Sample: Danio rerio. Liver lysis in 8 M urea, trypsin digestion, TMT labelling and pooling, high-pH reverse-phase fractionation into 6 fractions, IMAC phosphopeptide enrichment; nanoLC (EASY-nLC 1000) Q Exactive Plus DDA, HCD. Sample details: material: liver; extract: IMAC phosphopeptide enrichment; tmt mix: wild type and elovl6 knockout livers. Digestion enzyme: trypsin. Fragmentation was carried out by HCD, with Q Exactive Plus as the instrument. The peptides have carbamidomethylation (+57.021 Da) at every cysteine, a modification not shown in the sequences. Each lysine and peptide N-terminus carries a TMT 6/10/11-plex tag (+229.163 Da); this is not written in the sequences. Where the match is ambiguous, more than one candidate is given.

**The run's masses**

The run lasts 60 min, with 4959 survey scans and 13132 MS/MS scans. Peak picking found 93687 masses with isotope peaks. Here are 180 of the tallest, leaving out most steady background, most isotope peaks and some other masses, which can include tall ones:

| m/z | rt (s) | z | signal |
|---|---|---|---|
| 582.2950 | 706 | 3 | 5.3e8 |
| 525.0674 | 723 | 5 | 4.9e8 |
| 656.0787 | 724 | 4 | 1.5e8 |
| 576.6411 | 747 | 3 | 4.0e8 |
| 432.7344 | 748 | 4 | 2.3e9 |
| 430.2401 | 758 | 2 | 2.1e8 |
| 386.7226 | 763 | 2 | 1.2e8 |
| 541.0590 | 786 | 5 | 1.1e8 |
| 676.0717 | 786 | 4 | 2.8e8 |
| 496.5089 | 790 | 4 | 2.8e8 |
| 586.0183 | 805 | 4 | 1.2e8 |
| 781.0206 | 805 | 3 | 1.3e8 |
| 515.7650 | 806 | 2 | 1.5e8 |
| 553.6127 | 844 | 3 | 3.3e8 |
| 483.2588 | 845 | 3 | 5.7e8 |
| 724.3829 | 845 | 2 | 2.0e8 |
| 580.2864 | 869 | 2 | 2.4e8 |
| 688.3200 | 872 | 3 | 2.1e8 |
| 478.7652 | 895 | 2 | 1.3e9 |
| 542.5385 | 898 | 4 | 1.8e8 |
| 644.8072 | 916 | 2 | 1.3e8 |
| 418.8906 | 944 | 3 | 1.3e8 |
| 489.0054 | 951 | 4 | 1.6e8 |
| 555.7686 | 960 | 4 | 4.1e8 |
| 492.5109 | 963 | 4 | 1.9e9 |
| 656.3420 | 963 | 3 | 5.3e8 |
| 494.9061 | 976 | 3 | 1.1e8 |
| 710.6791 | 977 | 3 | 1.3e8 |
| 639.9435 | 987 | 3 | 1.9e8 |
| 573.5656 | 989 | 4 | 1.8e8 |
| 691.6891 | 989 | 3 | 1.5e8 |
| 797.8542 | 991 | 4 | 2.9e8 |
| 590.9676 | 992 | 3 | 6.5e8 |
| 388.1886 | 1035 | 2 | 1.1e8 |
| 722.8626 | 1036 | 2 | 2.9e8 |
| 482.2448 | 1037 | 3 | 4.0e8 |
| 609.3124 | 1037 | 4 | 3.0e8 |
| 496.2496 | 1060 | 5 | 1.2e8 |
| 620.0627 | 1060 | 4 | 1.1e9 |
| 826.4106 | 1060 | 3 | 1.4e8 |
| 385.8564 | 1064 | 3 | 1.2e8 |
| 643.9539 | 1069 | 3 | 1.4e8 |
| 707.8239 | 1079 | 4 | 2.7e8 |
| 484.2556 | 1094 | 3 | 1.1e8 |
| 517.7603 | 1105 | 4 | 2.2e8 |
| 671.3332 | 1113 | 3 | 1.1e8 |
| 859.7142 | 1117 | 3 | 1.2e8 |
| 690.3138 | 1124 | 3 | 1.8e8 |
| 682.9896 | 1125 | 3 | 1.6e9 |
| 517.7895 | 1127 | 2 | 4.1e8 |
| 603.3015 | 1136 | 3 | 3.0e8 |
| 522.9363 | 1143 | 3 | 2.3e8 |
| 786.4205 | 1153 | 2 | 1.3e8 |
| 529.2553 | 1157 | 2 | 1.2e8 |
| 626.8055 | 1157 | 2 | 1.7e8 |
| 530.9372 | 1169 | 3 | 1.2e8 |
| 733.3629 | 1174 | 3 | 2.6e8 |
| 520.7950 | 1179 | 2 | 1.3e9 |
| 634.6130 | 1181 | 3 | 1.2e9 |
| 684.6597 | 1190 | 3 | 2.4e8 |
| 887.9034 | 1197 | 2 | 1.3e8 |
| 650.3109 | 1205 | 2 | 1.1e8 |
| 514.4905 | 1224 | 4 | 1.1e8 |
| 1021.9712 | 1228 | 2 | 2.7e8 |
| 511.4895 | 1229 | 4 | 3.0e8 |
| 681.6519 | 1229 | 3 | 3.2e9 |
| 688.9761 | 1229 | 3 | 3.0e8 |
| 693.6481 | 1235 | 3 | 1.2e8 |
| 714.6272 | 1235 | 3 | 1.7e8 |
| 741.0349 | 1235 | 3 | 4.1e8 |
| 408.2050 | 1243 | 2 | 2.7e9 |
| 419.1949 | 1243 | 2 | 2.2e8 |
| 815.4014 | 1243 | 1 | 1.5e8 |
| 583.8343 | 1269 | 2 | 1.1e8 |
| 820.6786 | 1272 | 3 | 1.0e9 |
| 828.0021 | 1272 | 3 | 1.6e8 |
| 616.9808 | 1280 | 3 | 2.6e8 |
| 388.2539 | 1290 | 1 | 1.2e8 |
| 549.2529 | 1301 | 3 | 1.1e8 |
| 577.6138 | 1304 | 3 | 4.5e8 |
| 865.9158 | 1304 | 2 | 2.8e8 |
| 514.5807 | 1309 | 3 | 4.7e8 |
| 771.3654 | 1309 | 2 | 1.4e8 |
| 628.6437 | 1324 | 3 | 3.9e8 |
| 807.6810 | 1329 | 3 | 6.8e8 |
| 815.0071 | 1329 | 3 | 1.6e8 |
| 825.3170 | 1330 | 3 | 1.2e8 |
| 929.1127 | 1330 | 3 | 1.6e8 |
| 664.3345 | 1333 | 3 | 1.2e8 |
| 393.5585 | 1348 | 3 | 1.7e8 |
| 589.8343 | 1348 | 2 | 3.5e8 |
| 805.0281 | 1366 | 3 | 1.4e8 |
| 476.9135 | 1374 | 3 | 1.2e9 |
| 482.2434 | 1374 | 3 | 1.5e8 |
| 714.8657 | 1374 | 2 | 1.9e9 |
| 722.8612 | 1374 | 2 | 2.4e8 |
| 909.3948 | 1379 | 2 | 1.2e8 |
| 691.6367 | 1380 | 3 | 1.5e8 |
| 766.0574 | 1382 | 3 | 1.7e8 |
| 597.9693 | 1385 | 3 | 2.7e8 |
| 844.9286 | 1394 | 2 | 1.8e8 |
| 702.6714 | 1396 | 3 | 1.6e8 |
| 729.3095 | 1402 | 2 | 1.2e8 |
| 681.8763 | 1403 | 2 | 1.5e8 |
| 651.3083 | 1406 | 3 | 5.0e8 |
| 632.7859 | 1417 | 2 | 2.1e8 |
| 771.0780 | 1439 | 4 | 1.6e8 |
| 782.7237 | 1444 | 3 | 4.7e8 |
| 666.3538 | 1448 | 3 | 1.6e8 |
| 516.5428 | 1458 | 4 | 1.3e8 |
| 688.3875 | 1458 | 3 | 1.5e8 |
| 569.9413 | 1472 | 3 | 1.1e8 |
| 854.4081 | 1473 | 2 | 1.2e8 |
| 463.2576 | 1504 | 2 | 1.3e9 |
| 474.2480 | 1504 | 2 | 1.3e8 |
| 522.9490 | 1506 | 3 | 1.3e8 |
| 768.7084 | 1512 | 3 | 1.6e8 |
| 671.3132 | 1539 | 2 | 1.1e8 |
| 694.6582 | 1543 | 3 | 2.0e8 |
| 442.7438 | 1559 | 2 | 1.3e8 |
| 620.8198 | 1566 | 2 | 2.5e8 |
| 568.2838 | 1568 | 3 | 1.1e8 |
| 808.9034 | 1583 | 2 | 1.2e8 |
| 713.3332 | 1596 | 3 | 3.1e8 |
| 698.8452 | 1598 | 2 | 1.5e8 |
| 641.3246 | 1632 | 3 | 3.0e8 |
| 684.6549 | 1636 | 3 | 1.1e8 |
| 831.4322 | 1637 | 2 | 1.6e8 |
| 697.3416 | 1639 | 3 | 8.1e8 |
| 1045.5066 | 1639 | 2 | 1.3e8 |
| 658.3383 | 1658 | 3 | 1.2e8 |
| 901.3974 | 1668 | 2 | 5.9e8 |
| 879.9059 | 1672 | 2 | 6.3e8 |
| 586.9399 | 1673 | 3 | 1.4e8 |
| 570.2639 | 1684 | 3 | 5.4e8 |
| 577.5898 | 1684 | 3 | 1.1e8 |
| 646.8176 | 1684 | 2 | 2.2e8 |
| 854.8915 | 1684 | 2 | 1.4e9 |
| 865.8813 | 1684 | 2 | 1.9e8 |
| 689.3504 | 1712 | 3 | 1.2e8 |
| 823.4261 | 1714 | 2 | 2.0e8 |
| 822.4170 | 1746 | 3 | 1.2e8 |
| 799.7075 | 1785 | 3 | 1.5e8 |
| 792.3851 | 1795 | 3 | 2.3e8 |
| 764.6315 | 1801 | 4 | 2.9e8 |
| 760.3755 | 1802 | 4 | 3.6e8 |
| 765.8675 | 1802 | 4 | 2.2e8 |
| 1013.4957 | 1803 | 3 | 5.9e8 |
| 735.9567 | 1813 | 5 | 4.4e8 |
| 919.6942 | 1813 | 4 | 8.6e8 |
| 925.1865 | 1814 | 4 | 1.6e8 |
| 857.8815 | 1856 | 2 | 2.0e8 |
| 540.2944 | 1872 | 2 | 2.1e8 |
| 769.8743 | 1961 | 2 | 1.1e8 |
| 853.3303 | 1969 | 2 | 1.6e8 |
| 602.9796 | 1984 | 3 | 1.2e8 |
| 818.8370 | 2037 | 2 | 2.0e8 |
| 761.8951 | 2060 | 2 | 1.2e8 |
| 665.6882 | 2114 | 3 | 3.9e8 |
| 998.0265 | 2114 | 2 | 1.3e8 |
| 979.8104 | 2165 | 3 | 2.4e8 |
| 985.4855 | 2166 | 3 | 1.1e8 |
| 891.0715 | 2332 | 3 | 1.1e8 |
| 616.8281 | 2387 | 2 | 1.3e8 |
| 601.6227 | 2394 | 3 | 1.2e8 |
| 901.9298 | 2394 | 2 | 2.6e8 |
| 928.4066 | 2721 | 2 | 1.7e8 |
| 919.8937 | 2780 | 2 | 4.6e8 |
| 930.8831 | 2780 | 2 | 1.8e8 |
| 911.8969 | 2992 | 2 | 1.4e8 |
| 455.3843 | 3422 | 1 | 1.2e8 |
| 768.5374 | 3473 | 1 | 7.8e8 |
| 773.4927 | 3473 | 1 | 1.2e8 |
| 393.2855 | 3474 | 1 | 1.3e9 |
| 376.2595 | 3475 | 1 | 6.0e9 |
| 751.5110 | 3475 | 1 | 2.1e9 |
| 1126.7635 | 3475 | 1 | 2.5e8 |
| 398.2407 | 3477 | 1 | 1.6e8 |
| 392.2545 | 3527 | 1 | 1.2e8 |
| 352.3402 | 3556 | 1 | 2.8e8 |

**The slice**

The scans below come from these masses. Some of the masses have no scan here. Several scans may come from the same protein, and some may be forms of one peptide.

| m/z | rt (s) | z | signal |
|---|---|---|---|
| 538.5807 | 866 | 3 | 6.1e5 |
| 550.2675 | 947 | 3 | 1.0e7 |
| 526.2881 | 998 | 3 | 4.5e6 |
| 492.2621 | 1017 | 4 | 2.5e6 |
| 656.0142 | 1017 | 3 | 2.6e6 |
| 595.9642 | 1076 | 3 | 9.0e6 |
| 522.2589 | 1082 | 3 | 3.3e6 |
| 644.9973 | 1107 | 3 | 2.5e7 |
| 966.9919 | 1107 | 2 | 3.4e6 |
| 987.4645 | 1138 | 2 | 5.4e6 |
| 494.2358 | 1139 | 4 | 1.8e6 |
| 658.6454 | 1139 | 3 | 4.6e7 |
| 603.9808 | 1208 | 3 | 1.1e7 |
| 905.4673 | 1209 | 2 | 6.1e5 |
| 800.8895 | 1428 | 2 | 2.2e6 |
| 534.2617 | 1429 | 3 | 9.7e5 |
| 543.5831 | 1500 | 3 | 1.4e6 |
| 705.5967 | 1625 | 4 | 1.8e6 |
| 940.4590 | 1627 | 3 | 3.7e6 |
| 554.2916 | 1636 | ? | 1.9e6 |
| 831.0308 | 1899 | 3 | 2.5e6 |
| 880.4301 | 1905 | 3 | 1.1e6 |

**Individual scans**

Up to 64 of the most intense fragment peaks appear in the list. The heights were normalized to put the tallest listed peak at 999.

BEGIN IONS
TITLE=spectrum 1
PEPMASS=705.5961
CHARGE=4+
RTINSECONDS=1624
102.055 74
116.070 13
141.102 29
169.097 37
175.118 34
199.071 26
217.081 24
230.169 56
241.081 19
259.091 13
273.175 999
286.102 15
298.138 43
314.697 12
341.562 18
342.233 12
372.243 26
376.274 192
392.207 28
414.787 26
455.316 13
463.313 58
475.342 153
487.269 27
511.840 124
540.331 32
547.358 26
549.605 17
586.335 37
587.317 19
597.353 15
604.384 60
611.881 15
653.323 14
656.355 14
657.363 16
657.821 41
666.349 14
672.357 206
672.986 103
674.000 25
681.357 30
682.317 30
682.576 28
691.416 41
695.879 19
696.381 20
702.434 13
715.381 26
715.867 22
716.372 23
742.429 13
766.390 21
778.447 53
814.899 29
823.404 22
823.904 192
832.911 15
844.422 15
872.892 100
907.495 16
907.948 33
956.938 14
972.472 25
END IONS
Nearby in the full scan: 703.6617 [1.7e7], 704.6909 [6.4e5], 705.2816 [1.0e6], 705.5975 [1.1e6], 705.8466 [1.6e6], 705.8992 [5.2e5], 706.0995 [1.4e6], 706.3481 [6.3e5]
Putative peptide: GEAVEECKS(+79.97)TDPAESSEVK
Posterior probability: 90%
Lower-ranked matches: GEAVEECKST(+79.97)DPAESSEVK 10%
The peaks do not settle the modification site.
Source protein: Scaffold attachment factor B1 isoform X1 (safb, A0AC58IDS4)
Peaks accounted for, assuming the first:
102.055 → immonium E
230.169 → whole tag
298.138 → int PAE
376.274 → y1
475.342 → y2
487.269 → b3
586.335 → b4
604.384 → y3
672.357 → b8-H2O^2
681.357 → b8^2
691.416 → y4
715.381 → b5
715.867 → b9-H3PO4^2
716.372 → b9-H3PO4^2 iso1
766.390 → b10-H3PO4^2
778.447 → y5
823.904 → b11-H3PO4^2
844.422 → b6
872.892 → b11^2
907.495 → y6
907.948 → b13-H3PO4^2
956.938 → b13^2
972.472 → b14-H3PO4^2

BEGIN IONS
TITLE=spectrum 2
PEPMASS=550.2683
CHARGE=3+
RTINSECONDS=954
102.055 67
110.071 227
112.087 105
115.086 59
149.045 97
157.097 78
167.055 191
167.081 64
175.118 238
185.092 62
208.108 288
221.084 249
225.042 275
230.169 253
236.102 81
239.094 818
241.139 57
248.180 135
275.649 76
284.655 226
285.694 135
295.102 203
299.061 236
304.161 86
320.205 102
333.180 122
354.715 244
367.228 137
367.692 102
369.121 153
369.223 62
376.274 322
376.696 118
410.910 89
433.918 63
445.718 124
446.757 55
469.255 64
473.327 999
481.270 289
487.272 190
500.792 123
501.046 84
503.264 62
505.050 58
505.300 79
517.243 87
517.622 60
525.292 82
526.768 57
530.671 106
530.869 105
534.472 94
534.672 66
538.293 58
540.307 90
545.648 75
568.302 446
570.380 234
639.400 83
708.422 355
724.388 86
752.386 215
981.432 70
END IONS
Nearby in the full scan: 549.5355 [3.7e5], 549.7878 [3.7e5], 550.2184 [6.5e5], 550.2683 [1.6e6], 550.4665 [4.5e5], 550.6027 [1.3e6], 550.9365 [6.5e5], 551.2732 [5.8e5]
Putative peptide: HNSPSCS(+79.97)PPK
Posterior probability: 99%
Lower-ranked matches: n/a
Source protein: T-complex protein 11-like protein 2 isoform X1 (tcp11l2, A0AC58J673)
Peaks accounted for:
110.071 → immonium H
230.169 → whole tag
241.139 → b2^2
275.649 → b3-H2O^2
284.655 → b3^2
285.694 → y3^2
320.205 → y4-H3PO4^2
333.180 → b4^2
367.228 → b1
367.692 → b5-H2O^2
376.274 → y1
376.696 → b5^2
473.327 → y2
481.270 → b2
540.307 → a3
568.302 → b3
570.380 → y3
639.400 → y4-H3PO4
724.388 → a5
752.386 → b5
981.432 → b7-H3PO4

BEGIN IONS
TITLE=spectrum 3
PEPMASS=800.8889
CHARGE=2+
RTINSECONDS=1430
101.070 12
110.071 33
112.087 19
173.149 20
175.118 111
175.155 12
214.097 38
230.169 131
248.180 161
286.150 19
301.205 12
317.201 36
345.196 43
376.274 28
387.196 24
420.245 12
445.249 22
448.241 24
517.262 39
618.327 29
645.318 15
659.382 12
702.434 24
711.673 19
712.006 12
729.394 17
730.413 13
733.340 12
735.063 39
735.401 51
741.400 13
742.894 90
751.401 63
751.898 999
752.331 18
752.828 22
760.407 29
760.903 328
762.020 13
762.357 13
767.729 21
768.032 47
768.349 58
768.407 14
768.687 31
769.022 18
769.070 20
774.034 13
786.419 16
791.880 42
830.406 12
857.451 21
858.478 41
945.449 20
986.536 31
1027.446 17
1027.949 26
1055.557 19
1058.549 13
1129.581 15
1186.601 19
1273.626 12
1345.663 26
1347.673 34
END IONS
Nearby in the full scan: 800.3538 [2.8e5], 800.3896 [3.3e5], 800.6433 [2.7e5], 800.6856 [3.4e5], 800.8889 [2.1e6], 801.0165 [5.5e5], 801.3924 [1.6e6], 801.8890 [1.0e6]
Putative peptide: SMS(+79.97)QQATIAAQR
Posterior probability: 99%
Lower-ranked matches: n/a
Source protein: Vacuolar protein sorting-associated protein 26B (vps26b, Q7ZV03)
Peaks accounted for:
101.070 → immonium Q
112.087 → immonium R-NH3
175.118 → y1
230.169 → whole tag
286.150 → y2-NH3
317.201 → b1
420.245 → a2
445.249 → y4
448.241 → b2
517.262 → b3-H3PO4
645.318 → b4-H3PO4
659.382 → y6
730.413 → y7
751.898 → p-H3PO4^2
791.880 → p-H2O^2
858.478 → y8
986.536 → y9
1055.557 → y10-H3PO4
1058.549 → b8-H3PO4
1129.581 → b9-H3PO4
1186.601 → y11-H3PO4

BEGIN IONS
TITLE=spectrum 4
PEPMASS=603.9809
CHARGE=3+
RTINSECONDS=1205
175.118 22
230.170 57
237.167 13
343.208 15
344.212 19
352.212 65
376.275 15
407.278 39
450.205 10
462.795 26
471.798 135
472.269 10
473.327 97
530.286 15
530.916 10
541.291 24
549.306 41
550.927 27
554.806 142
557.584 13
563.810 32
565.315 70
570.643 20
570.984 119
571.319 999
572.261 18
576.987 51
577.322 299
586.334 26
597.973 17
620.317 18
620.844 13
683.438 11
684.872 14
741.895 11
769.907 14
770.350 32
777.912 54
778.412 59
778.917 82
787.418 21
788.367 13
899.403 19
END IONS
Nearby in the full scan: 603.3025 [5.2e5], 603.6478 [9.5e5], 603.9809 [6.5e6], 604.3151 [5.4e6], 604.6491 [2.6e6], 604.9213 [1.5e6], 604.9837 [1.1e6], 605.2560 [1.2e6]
Putative peptide: NQS(+79.97)NDELARPK
Posterior probability: 99%
Lower-ranked matches: n/a
Source protein: F-BAR domain only protein 2 (fcho2, Q502I9)
Peaks accounted for:
230.170 → whole tag
237.167 → y2^2
344.212 → b1
376.275 → y1
407.278 → y5^2
462.795 → y6-H2O^2
471.798 → y6^2
472.269 → b2
473.327 → y2
541.291 → b3-H3PO4
571.319 → p-H3PO4^3
577.322 → y8-H2O^2
586.334 → y8^2
597.973 → p-H2O^3
620.317 → b9-H3PO4^2
620.844 → y9-H3PO4^2
683.438 → y4-NH3
684.872 → y10-H3PO4^2
899.403 → b6-H3PO4

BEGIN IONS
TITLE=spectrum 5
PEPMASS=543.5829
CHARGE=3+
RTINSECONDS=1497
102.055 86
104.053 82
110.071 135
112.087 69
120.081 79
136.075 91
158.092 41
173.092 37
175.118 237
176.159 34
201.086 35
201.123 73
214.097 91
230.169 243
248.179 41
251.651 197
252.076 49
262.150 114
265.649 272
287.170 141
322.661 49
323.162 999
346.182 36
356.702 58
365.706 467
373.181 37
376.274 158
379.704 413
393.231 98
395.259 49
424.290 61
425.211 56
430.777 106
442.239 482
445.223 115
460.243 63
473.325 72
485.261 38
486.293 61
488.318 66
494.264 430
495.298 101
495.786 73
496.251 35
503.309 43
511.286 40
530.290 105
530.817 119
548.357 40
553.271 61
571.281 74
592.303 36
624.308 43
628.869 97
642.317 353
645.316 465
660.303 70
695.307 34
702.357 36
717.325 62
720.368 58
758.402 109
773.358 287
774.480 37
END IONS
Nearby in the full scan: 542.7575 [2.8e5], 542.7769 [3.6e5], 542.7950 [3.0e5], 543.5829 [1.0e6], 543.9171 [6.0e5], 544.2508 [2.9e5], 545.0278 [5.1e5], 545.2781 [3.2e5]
Putative peptide: YHDIMAEPT(+79.97)SR
Posterior probability: 90%
Lower-ranked matches: YHDIMAEPTS(+79.97)R 10%
The peaks do not settle the modification site.
Source protein: Alcohol dehydrogenase 8a (adh8a, Q6P0S5)
Peaks accounted for, assuming the first:
102.055 → immonium E
104.053 → immonium M
110.071 → immonium H
112.087 → immonium R-NH3
136.075 → immonium Y
158.092 → y1-NH3
173.092 → int AE-CO
175.118 → y1
201.086 → int AE
230.169 → whole tag
262.150 → y2
265.649 → b2^2
323.162 → b3^2
379.704 → b4^2
393.231 → b1
442.239 → y4-H3PO4
445.223 → b5^2
530.290 → b2
571.281 → y5-H3PO4
642.317 → y6-H3PO4
645.316 → b3
758.402 → b4
773.358 → y7-H3PO4

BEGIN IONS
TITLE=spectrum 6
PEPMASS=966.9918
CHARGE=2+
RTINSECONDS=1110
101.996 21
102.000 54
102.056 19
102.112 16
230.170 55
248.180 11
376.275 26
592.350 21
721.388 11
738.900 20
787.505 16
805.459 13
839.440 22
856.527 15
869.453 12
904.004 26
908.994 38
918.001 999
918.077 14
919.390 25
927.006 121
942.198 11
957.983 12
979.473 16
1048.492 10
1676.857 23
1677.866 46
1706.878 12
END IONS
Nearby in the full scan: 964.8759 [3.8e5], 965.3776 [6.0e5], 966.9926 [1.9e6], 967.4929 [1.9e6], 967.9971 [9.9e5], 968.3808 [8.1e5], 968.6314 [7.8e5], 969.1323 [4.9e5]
Putative peptide: EAKS(+79.97)EEESEK
Posterior probability: 99%
Lower-ranked matches: n/a
Source protein: Scaffold attachment factor B1 isoform X1 (safb, A0AC58IDS4)
Peaks accounted for:
102.056 → immonium E
230.170 → whole tag
376.275 → y1
592.350 → y3
721.388 → y4
738.900 → y9-H3PO4^2
787.505 → b3
856.527 → b4-H3PO4
918.001 → p-H3PO4^2
957.983 → p-H2O^2
979.473 → y6
1048.492 → y7-H3PO4

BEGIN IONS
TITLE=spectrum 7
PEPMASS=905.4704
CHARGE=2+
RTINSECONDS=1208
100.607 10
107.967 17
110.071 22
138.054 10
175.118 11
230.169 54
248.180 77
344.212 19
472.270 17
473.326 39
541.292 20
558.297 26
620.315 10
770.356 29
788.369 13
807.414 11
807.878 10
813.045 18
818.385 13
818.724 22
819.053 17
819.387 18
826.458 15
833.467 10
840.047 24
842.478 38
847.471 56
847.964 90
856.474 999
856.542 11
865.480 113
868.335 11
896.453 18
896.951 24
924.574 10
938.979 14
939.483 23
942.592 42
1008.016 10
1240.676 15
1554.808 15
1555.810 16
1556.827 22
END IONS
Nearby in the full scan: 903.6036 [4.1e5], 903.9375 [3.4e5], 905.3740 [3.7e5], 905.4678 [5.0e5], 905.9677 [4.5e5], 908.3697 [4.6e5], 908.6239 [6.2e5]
The same neutral mass as scan 4, in a different charge state and at about the same time. Recurring here: that scan's b1, b2 and y2.
Putative peptide: NQS(+79.97)NDELARPK
Posterior probability: 98%
Lower-ranked matches: n/a
Source protein: F-BAR domain only protein 2 (fcho2, Q502I9)
Peaks accounted for:
230.169 → whole tag
344.212 → b1
472.270 → b2
473.326 → y2
541.292 → b3-H3PO4
620.315 → b9-H3PO4^2
770.356 → b5-H3PO4
856.474 → p-H3PO4^2
868.335 → b5
896.453 → p-H2O^2
896.951 → p-NH3^2
924.574 → y6-H2O
942.592 → y6
1240.676 → y9-H3PO4

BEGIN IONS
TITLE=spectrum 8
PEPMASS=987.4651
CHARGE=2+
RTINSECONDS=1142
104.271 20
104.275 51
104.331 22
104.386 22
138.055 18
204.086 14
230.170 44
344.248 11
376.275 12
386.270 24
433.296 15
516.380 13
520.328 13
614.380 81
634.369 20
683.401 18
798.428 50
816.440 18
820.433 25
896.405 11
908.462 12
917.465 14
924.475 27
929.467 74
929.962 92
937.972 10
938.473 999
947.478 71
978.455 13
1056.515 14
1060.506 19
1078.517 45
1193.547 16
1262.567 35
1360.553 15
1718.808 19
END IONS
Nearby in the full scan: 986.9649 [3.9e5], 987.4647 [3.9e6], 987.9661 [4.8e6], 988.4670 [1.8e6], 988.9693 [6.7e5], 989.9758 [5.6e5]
Putative peptide: RLDS(+79.97)DEEGENSGK
Posterior probability: 99%
Lower-ranked matches: n/a
Source protein: RNA polymerase-associated protein LEO1 (leo1, Q6NYV9)
Peaks accounted for:
230.170 → whole tag
376.275 → y1
386.270 → b1
433.296 → y2
520.328 → y3
614.380 → b3
634.369 → y4
683.401 → b4-H3PO4
798.428 → b5-H3PO4
820.433 → y6
896.405 → b5
938.473 → p-H3PO4^2
978.455 → p-H2O^2
1056.515 → b7-H3PO4
1060.506 → y8-H2O
1078.517 → y8
1193.547 → y9
1262.567 → y10-H3PO4
1360.553 → y10

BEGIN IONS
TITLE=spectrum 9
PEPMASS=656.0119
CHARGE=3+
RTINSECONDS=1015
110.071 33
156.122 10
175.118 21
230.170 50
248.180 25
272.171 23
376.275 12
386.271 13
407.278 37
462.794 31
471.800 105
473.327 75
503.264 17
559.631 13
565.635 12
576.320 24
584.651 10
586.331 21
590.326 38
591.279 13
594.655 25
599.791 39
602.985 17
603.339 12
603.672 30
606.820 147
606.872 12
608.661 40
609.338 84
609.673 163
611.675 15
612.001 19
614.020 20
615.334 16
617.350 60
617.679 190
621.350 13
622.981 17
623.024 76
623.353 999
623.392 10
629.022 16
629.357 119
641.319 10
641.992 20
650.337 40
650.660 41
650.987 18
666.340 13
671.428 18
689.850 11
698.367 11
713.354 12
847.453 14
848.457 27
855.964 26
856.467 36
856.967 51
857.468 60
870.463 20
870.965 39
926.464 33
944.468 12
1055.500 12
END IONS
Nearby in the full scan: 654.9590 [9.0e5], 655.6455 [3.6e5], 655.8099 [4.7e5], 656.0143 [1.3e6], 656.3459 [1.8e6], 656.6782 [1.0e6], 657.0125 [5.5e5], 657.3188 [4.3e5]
Compared with scan 4, the neutral mass is about 156.09 Da heavier. Recurring here: that scan's y1, y2, y5^2, y6^2 and y8^2.
Putative peptide: RNQS(+79.97)NDELARPK
Posterior probability: 95%
Lower-ranked matches: n/a
Source protein: F-BAR domain only protein 2 (fcho2, Q502I9)
Peaks accounted for:
230.170 → whole tag
376.275 → y1
386.271 → b1
407.278 → y5^2
462.794 → y6-H2O^2
471.800 → y6^2
473.327 → y2
586.331 → y8^2
623.353 → p-H3PO4^3
650.337 → p-NH3^3
698.367 → b10-H3PO4^2
926.464 → b6-H3PO4
1055.500 → b7-H3PO4

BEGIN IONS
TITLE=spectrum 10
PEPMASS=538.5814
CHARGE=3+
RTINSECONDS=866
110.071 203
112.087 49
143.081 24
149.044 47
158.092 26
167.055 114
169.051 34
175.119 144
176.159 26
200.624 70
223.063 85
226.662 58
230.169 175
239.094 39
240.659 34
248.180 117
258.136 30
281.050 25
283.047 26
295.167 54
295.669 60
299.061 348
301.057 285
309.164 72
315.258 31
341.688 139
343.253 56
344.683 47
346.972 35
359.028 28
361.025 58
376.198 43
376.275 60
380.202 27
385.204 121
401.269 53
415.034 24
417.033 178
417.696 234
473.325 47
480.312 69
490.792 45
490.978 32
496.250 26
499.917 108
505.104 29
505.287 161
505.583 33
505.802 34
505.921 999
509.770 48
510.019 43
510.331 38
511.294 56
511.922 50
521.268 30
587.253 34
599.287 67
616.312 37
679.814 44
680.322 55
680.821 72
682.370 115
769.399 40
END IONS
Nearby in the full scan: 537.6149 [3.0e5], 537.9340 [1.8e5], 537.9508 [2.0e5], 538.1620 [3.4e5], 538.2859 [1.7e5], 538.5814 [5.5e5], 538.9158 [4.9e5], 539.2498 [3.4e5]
Putative peptide: LHSDSMTDS(+79.97)RR
Posterior probability: 98%
Lower-ranked matches: n/a
Source protein: Paladin (pald1, Q803E0)
Peaks accounted for:
110.071 → immonium H
112.087 → immonium R-NH3
158.092 → y1-NH3
175.119 → y1
200.624 → y3-H3PO4^2
230.169 → whole tag
240.659 → b2^2
258.136 → y4-H3PO4^2
315.258 → a1
341.688 → b4^2
343.253 → b1
376.198 → b5-H2O^2
385.204 → b5^2
417.696 → y7-H3PO4^2
480.312 → b2
505.921 → p-H3PO4^3
587.253 → y10-H3PO4^2
616.312 → y5-H3PO4
682.370 → b4
769.399 → b5

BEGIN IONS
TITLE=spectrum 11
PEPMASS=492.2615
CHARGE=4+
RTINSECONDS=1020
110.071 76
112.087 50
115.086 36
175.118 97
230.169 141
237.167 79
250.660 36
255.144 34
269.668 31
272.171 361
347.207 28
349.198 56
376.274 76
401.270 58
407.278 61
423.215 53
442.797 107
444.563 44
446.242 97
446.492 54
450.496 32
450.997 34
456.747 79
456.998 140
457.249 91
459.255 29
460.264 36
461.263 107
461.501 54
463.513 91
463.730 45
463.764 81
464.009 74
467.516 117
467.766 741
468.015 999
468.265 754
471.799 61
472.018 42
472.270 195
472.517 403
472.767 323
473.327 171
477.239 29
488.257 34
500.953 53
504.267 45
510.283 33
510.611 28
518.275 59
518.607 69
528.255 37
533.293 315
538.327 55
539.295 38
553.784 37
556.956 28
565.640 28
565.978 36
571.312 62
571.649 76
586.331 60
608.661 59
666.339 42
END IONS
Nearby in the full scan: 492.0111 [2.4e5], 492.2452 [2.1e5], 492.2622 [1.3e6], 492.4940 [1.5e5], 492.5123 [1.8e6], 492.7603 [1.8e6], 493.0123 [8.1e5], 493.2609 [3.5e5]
The same neutral mass as scan 9, in a different charge state and at about the same time. Shared peaks include scan 9's y1, y2, y5^2, y6^2 and y8^2.
Putative peptide: RNQS(+79.97)NDELARPK
Posterior probability: 99%
Lower-ranked matches: n/a
Source protein: F-BAR domain only protein 2 (fcho2, Q502I9)
Peaks accounted for:
112.087 → immonium R-NH3
230.169 → whole tag
237.167 → y2^2
250.660 → b2^2
349.198 → b4-H3PO4^2
376.274 → y1
407.278 → y5^2
463.730 → b6-H3PO4^2
467.766 → p-H3PO4^4
468.015 → p-H3PO4^4 iso1
468.265 → p-H3PO4^4 iso2
471.799 → y6^2
473.327 → y2
528.255 → b7-H3PO4^2
586.331 → y8^2

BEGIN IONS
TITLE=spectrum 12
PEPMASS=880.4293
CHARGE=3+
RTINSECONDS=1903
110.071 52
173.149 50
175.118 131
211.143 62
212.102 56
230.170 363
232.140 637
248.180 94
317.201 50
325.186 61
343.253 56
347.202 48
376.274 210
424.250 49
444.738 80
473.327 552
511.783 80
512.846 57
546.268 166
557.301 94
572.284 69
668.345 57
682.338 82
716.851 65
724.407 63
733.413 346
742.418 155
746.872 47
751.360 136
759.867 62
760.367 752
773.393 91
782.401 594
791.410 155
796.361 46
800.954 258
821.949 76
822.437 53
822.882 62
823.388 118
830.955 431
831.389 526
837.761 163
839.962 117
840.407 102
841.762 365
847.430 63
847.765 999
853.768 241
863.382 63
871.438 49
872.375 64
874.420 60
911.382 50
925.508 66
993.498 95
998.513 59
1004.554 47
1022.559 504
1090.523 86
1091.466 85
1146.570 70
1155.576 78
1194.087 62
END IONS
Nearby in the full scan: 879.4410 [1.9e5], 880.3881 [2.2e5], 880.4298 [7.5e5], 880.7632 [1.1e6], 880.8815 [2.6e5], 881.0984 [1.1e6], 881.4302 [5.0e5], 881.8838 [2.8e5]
Putative peptide: SNDVSRPAGSYSS(+79.97)PPGTLPIDGR
Posterior probability: 50%
Lower-ranked matches: SNDVSRPAGSYS(+79.97)SPPGTLPIDGR 35%
The peaks do not settle the modification site.
Source protein: Homeobox protein cut-like 2 isoform X2 (cux2b, A0AC58G8V1)
Peaks accounted for, assuming the first:
175.118 → y1
230.170 → whole tag
232.140 → y2
317.201 → b1
444.738 → b6^2
511.783 → y10^2
546.268 → b3
557.301 → y5
682.338 → b11^2
716.851 → b12-H2O^2
760.367 → b13-H3PO4^2
847.765 → p-H3PO4^3
871.438 → b6-NH3
874.420 → p-H2O^3
925.508 → y9
998.513 → y20-H3PO4^2
1004.554 → y10-H2O
1022.559 → y10
1155.576 → b21-H3PO4^2

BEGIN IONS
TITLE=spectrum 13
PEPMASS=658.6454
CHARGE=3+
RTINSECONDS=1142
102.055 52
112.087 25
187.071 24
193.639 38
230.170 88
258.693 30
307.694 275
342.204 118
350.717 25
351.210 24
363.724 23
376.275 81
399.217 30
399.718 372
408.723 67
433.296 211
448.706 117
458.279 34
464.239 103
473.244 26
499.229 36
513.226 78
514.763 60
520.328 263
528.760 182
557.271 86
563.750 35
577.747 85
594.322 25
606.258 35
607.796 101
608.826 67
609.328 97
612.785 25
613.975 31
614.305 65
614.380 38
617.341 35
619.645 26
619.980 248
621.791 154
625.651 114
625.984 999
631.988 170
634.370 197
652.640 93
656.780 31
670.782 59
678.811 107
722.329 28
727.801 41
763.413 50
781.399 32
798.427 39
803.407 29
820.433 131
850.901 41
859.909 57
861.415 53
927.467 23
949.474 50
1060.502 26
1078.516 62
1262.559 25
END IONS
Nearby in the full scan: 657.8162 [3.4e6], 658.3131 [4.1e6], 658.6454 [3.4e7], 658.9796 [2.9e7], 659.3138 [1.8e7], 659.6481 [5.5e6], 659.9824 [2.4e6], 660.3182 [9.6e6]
Same neutral mass as scan 8, at another charge and at about the same time. Recurring here: that scan's b3, y1, y2, y3, y4, y6 and y8.
Putative peptide: RLDS(+79.97)DEEGENSGK
Posterior probability: 99%
Lower-ranked matches: n/a
Source protein: RNA polymerase-associated protein LEO1 (leo1, Q6NYV9)
Peaks accounted for:
102.055 → immonium E
112.087 → immonium R-NH3
187.071 → int EG
193.639 → b1^2
230.170 → whole tag
307.694 → b3^2
342.204 → b4-H3PO4^2
376.275 → y1
399.718 → b5-H3PO4^2
433.296 → y2
448.706 → b5^2
464.239 → b6-H3PO4^2
513.226 → b6^2
520.328 → y3
528.760 → b7-H3PO4^2
557.271 → b8-H3PO4^2
577.747 → b7^2
606.258 → b8^2
614.380 → b3
617.341 → y4-NH3
621.791 → b9-H3PO4^2
625.984 → p-H3PO4^3
634.370 → y4
652.640 → p-H2O^3
670.782 → b9^2
678.811 → b10-H3PO4^2
722.329 → b11-H3PO4^2
727.801 → b10^2
763.413 → y5
798.427 → b5-H3PO4
803.407 → y6-NH3
820.433 → y6
927.467 → b6-H3PO4
949.474 → y7
1060.502 → y8-H2O
1078.516 → y8
1262.559 → y10-H3PO4

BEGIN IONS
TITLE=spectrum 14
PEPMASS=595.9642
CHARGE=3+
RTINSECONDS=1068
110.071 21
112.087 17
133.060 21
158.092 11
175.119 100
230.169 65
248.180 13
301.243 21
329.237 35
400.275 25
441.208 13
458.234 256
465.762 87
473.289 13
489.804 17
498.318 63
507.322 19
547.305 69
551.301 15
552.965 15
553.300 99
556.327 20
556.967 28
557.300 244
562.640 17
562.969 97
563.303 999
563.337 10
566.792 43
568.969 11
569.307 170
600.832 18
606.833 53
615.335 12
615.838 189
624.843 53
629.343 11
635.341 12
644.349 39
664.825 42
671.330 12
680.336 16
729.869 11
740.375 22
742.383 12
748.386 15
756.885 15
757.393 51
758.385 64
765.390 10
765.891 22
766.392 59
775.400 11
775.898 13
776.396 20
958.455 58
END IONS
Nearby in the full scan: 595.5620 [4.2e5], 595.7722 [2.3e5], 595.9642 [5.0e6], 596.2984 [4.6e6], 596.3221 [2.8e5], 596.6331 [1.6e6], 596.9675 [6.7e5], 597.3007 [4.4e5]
Putative peptide: VASS(+79.97)SDKDGPER
Posterior probability: 50%
Lower-ranked matches: VAS(+79.97)SSDKDGPER 40%
The peaks do not settle the modification site.
Source protein: Sterol O-acyltransferase 1 isoform X1 (soat1, A0AC58G7T0)
Peaks accounted for, assuming the first:
112.087 → immonium R-NH3
158.092 → y1-NH3
175.119 → y1
230.169 → whole tag
301.243 → a1
329.237 → b1
400.275 → b2
441.208 → y4-NH3
458.234 → y4
465.762 → y6^2
473.289 → int DK
556.327 → b4-H3PO4
563.303 → p-H3PO4^3
566.792 → y8^2
615.838 → b8-H3PO4^2
644.349 → b9-H3PO4^2
664.825 → b8^2
680.336 → y11-H3PO4^2
757.393 → b11-H3PO4^2
758.385 → b6-H3PO4

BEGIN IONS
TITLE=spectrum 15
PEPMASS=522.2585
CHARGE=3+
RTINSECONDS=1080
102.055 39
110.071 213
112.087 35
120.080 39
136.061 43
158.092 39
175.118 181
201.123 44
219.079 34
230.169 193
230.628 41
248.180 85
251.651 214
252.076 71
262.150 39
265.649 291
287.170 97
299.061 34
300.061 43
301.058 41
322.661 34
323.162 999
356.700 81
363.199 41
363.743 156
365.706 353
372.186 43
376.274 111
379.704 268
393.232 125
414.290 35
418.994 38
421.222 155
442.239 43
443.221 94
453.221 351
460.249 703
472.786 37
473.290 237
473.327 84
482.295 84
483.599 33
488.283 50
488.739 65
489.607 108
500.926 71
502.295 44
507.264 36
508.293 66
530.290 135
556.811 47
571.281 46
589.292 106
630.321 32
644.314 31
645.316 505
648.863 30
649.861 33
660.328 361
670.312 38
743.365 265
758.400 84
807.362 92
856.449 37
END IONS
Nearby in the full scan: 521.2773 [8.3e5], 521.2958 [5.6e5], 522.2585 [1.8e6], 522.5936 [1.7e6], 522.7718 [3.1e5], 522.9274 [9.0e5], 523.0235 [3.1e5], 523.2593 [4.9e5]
Relative to scan 5, the neutral mass is about 63.97 Da lighter. Shared peaks include that scan's b2, b2^2, b3, b3^2, b4, b4^2, y1 and y2.
Putative peptide: YHDIM(+15.99)AEPTSR
Posterior probability: 99%
Lower-ranked matches: n/a
Source protein: Alcohol dehydrogenase 8a (adh8a, Q6P0S5)
Peaks accounted for:
102.055 → immonium E
110.071 → immonium H
112.087 → immonium R-NH3
158.092 → y1-NH3
175.118 → y1
219.079 → int M(+15.99)A
230.169 → whole tag
230.628 → y4^2
262.150 → y2
265.649 → b2^2
323.162 → b3^2
363.199 → y3
379.704 → b4^2
393.232 → b1
442.239 → y4-H2O
443.221 → y4-NH3
453.221 → b5^2
460.249 → y4
488.739 → b6^2
500.926 → p-CH4SO^3
502.295 → a2
530.290 → b2
571.281 → y5-H2O
589.292 → y5
645.316 → b3
660.328 → y6
743.365 → y7-CH4SO
758.400 → b4
807.362 → y7
856.449 → y8-CH4SO

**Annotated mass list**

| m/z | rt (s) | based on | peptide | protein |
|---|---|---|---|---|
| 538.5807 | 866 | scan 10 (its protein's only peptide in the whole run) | LHSDSMTDS(+79.97)RR | pald1 (rests on one peptide) |
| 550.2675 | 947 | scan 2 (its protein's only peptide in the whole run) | HNSPSCS(+79.97)PPK | tcp11l2 (rests on one peptide) |
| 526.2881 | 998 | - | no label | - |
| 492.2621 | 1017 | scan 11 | RNQS(+79.97)NDELARPK | fcho2 |
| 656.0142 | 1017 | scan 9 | RNQS(+79.97)NDELARPK | fcho2 |
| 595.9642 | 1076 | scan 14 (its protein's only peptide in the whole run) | VASS(+79.97)SDKDGPER (site uncertain) | soat1 (rests on one peptide) |
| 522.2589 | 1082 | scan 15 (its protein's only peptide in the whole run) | YHDIM(+15.99)AEPTSR | adh8a (rests on one peptide) |
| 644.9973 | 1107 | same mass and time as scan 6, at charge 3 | EAKS(+79.97)EEESEK | safb |
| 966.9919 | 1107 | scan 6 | EAKS(+79.97)EEESEK | safb |
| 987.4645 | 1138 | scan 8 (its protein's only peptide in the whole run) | RLDS(+79.97)DEEGENSGK | leo1 (rests on one peptide) |
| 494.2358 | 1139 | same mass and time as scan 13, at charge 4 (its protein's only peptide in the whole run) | RLDS(+79.97)DEEGENSGK | leo1 (rests on one peptide) |
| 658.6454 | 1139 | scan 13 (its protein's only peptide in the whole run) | RLDS(+79.97)DEEGENSGK | leo1 (rests on one peptide) |
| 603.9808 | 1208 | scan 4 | NQS(+79.97)NDELARPK | fcho2 |
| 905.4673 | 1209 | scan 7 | NQS(+79.97)NDELARPK | fcho2 |
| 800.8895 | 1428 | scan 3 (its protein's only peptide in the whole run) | SMS(+79.97)QQATIAAQR | vps26b (rests on one peptide) |
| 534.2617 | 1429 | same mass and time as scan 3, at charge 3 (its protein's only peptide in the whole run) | SMS(+79.97)QQATIAAQR | vps26b (rests on one peptide) |
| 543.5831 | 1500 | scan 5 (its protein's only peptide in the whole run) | YHDIMAEPT(+79.97)SR (site uncertain) | adh8a (rests on one peptide) |
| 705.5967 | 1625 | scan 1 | GEAVEECKS(+79.97)TDPAESSEVK (site uncertain) | safb |
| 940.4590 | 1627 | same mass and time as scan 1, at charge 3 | GEAVEECKS(+79.97)TDPAESSEVK (site uncertain) | safb |
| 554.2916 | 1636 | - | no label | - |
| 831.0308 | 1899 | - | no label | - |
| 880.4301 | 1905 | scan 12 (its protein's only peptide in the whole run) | SNDVSRPAGSYSS(+79.97)PPGTLPIDGR (site uncertain) | cux2b (rests on one peptide) |

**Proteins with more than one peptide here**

- Scans 1 and 6: 2 peptides of Scaffold attachment factor B1 isoform X1 (safb, A0AC58IDS4). These scans cover residues 243-252 and 366-384 of its 888 residues.
- Scans 4, 7, 9 and 11: 2 peptides of F-BAR domain only protein 2 (fcho2, Q502I9). These scans cover residues 414-425 of its 848 residues.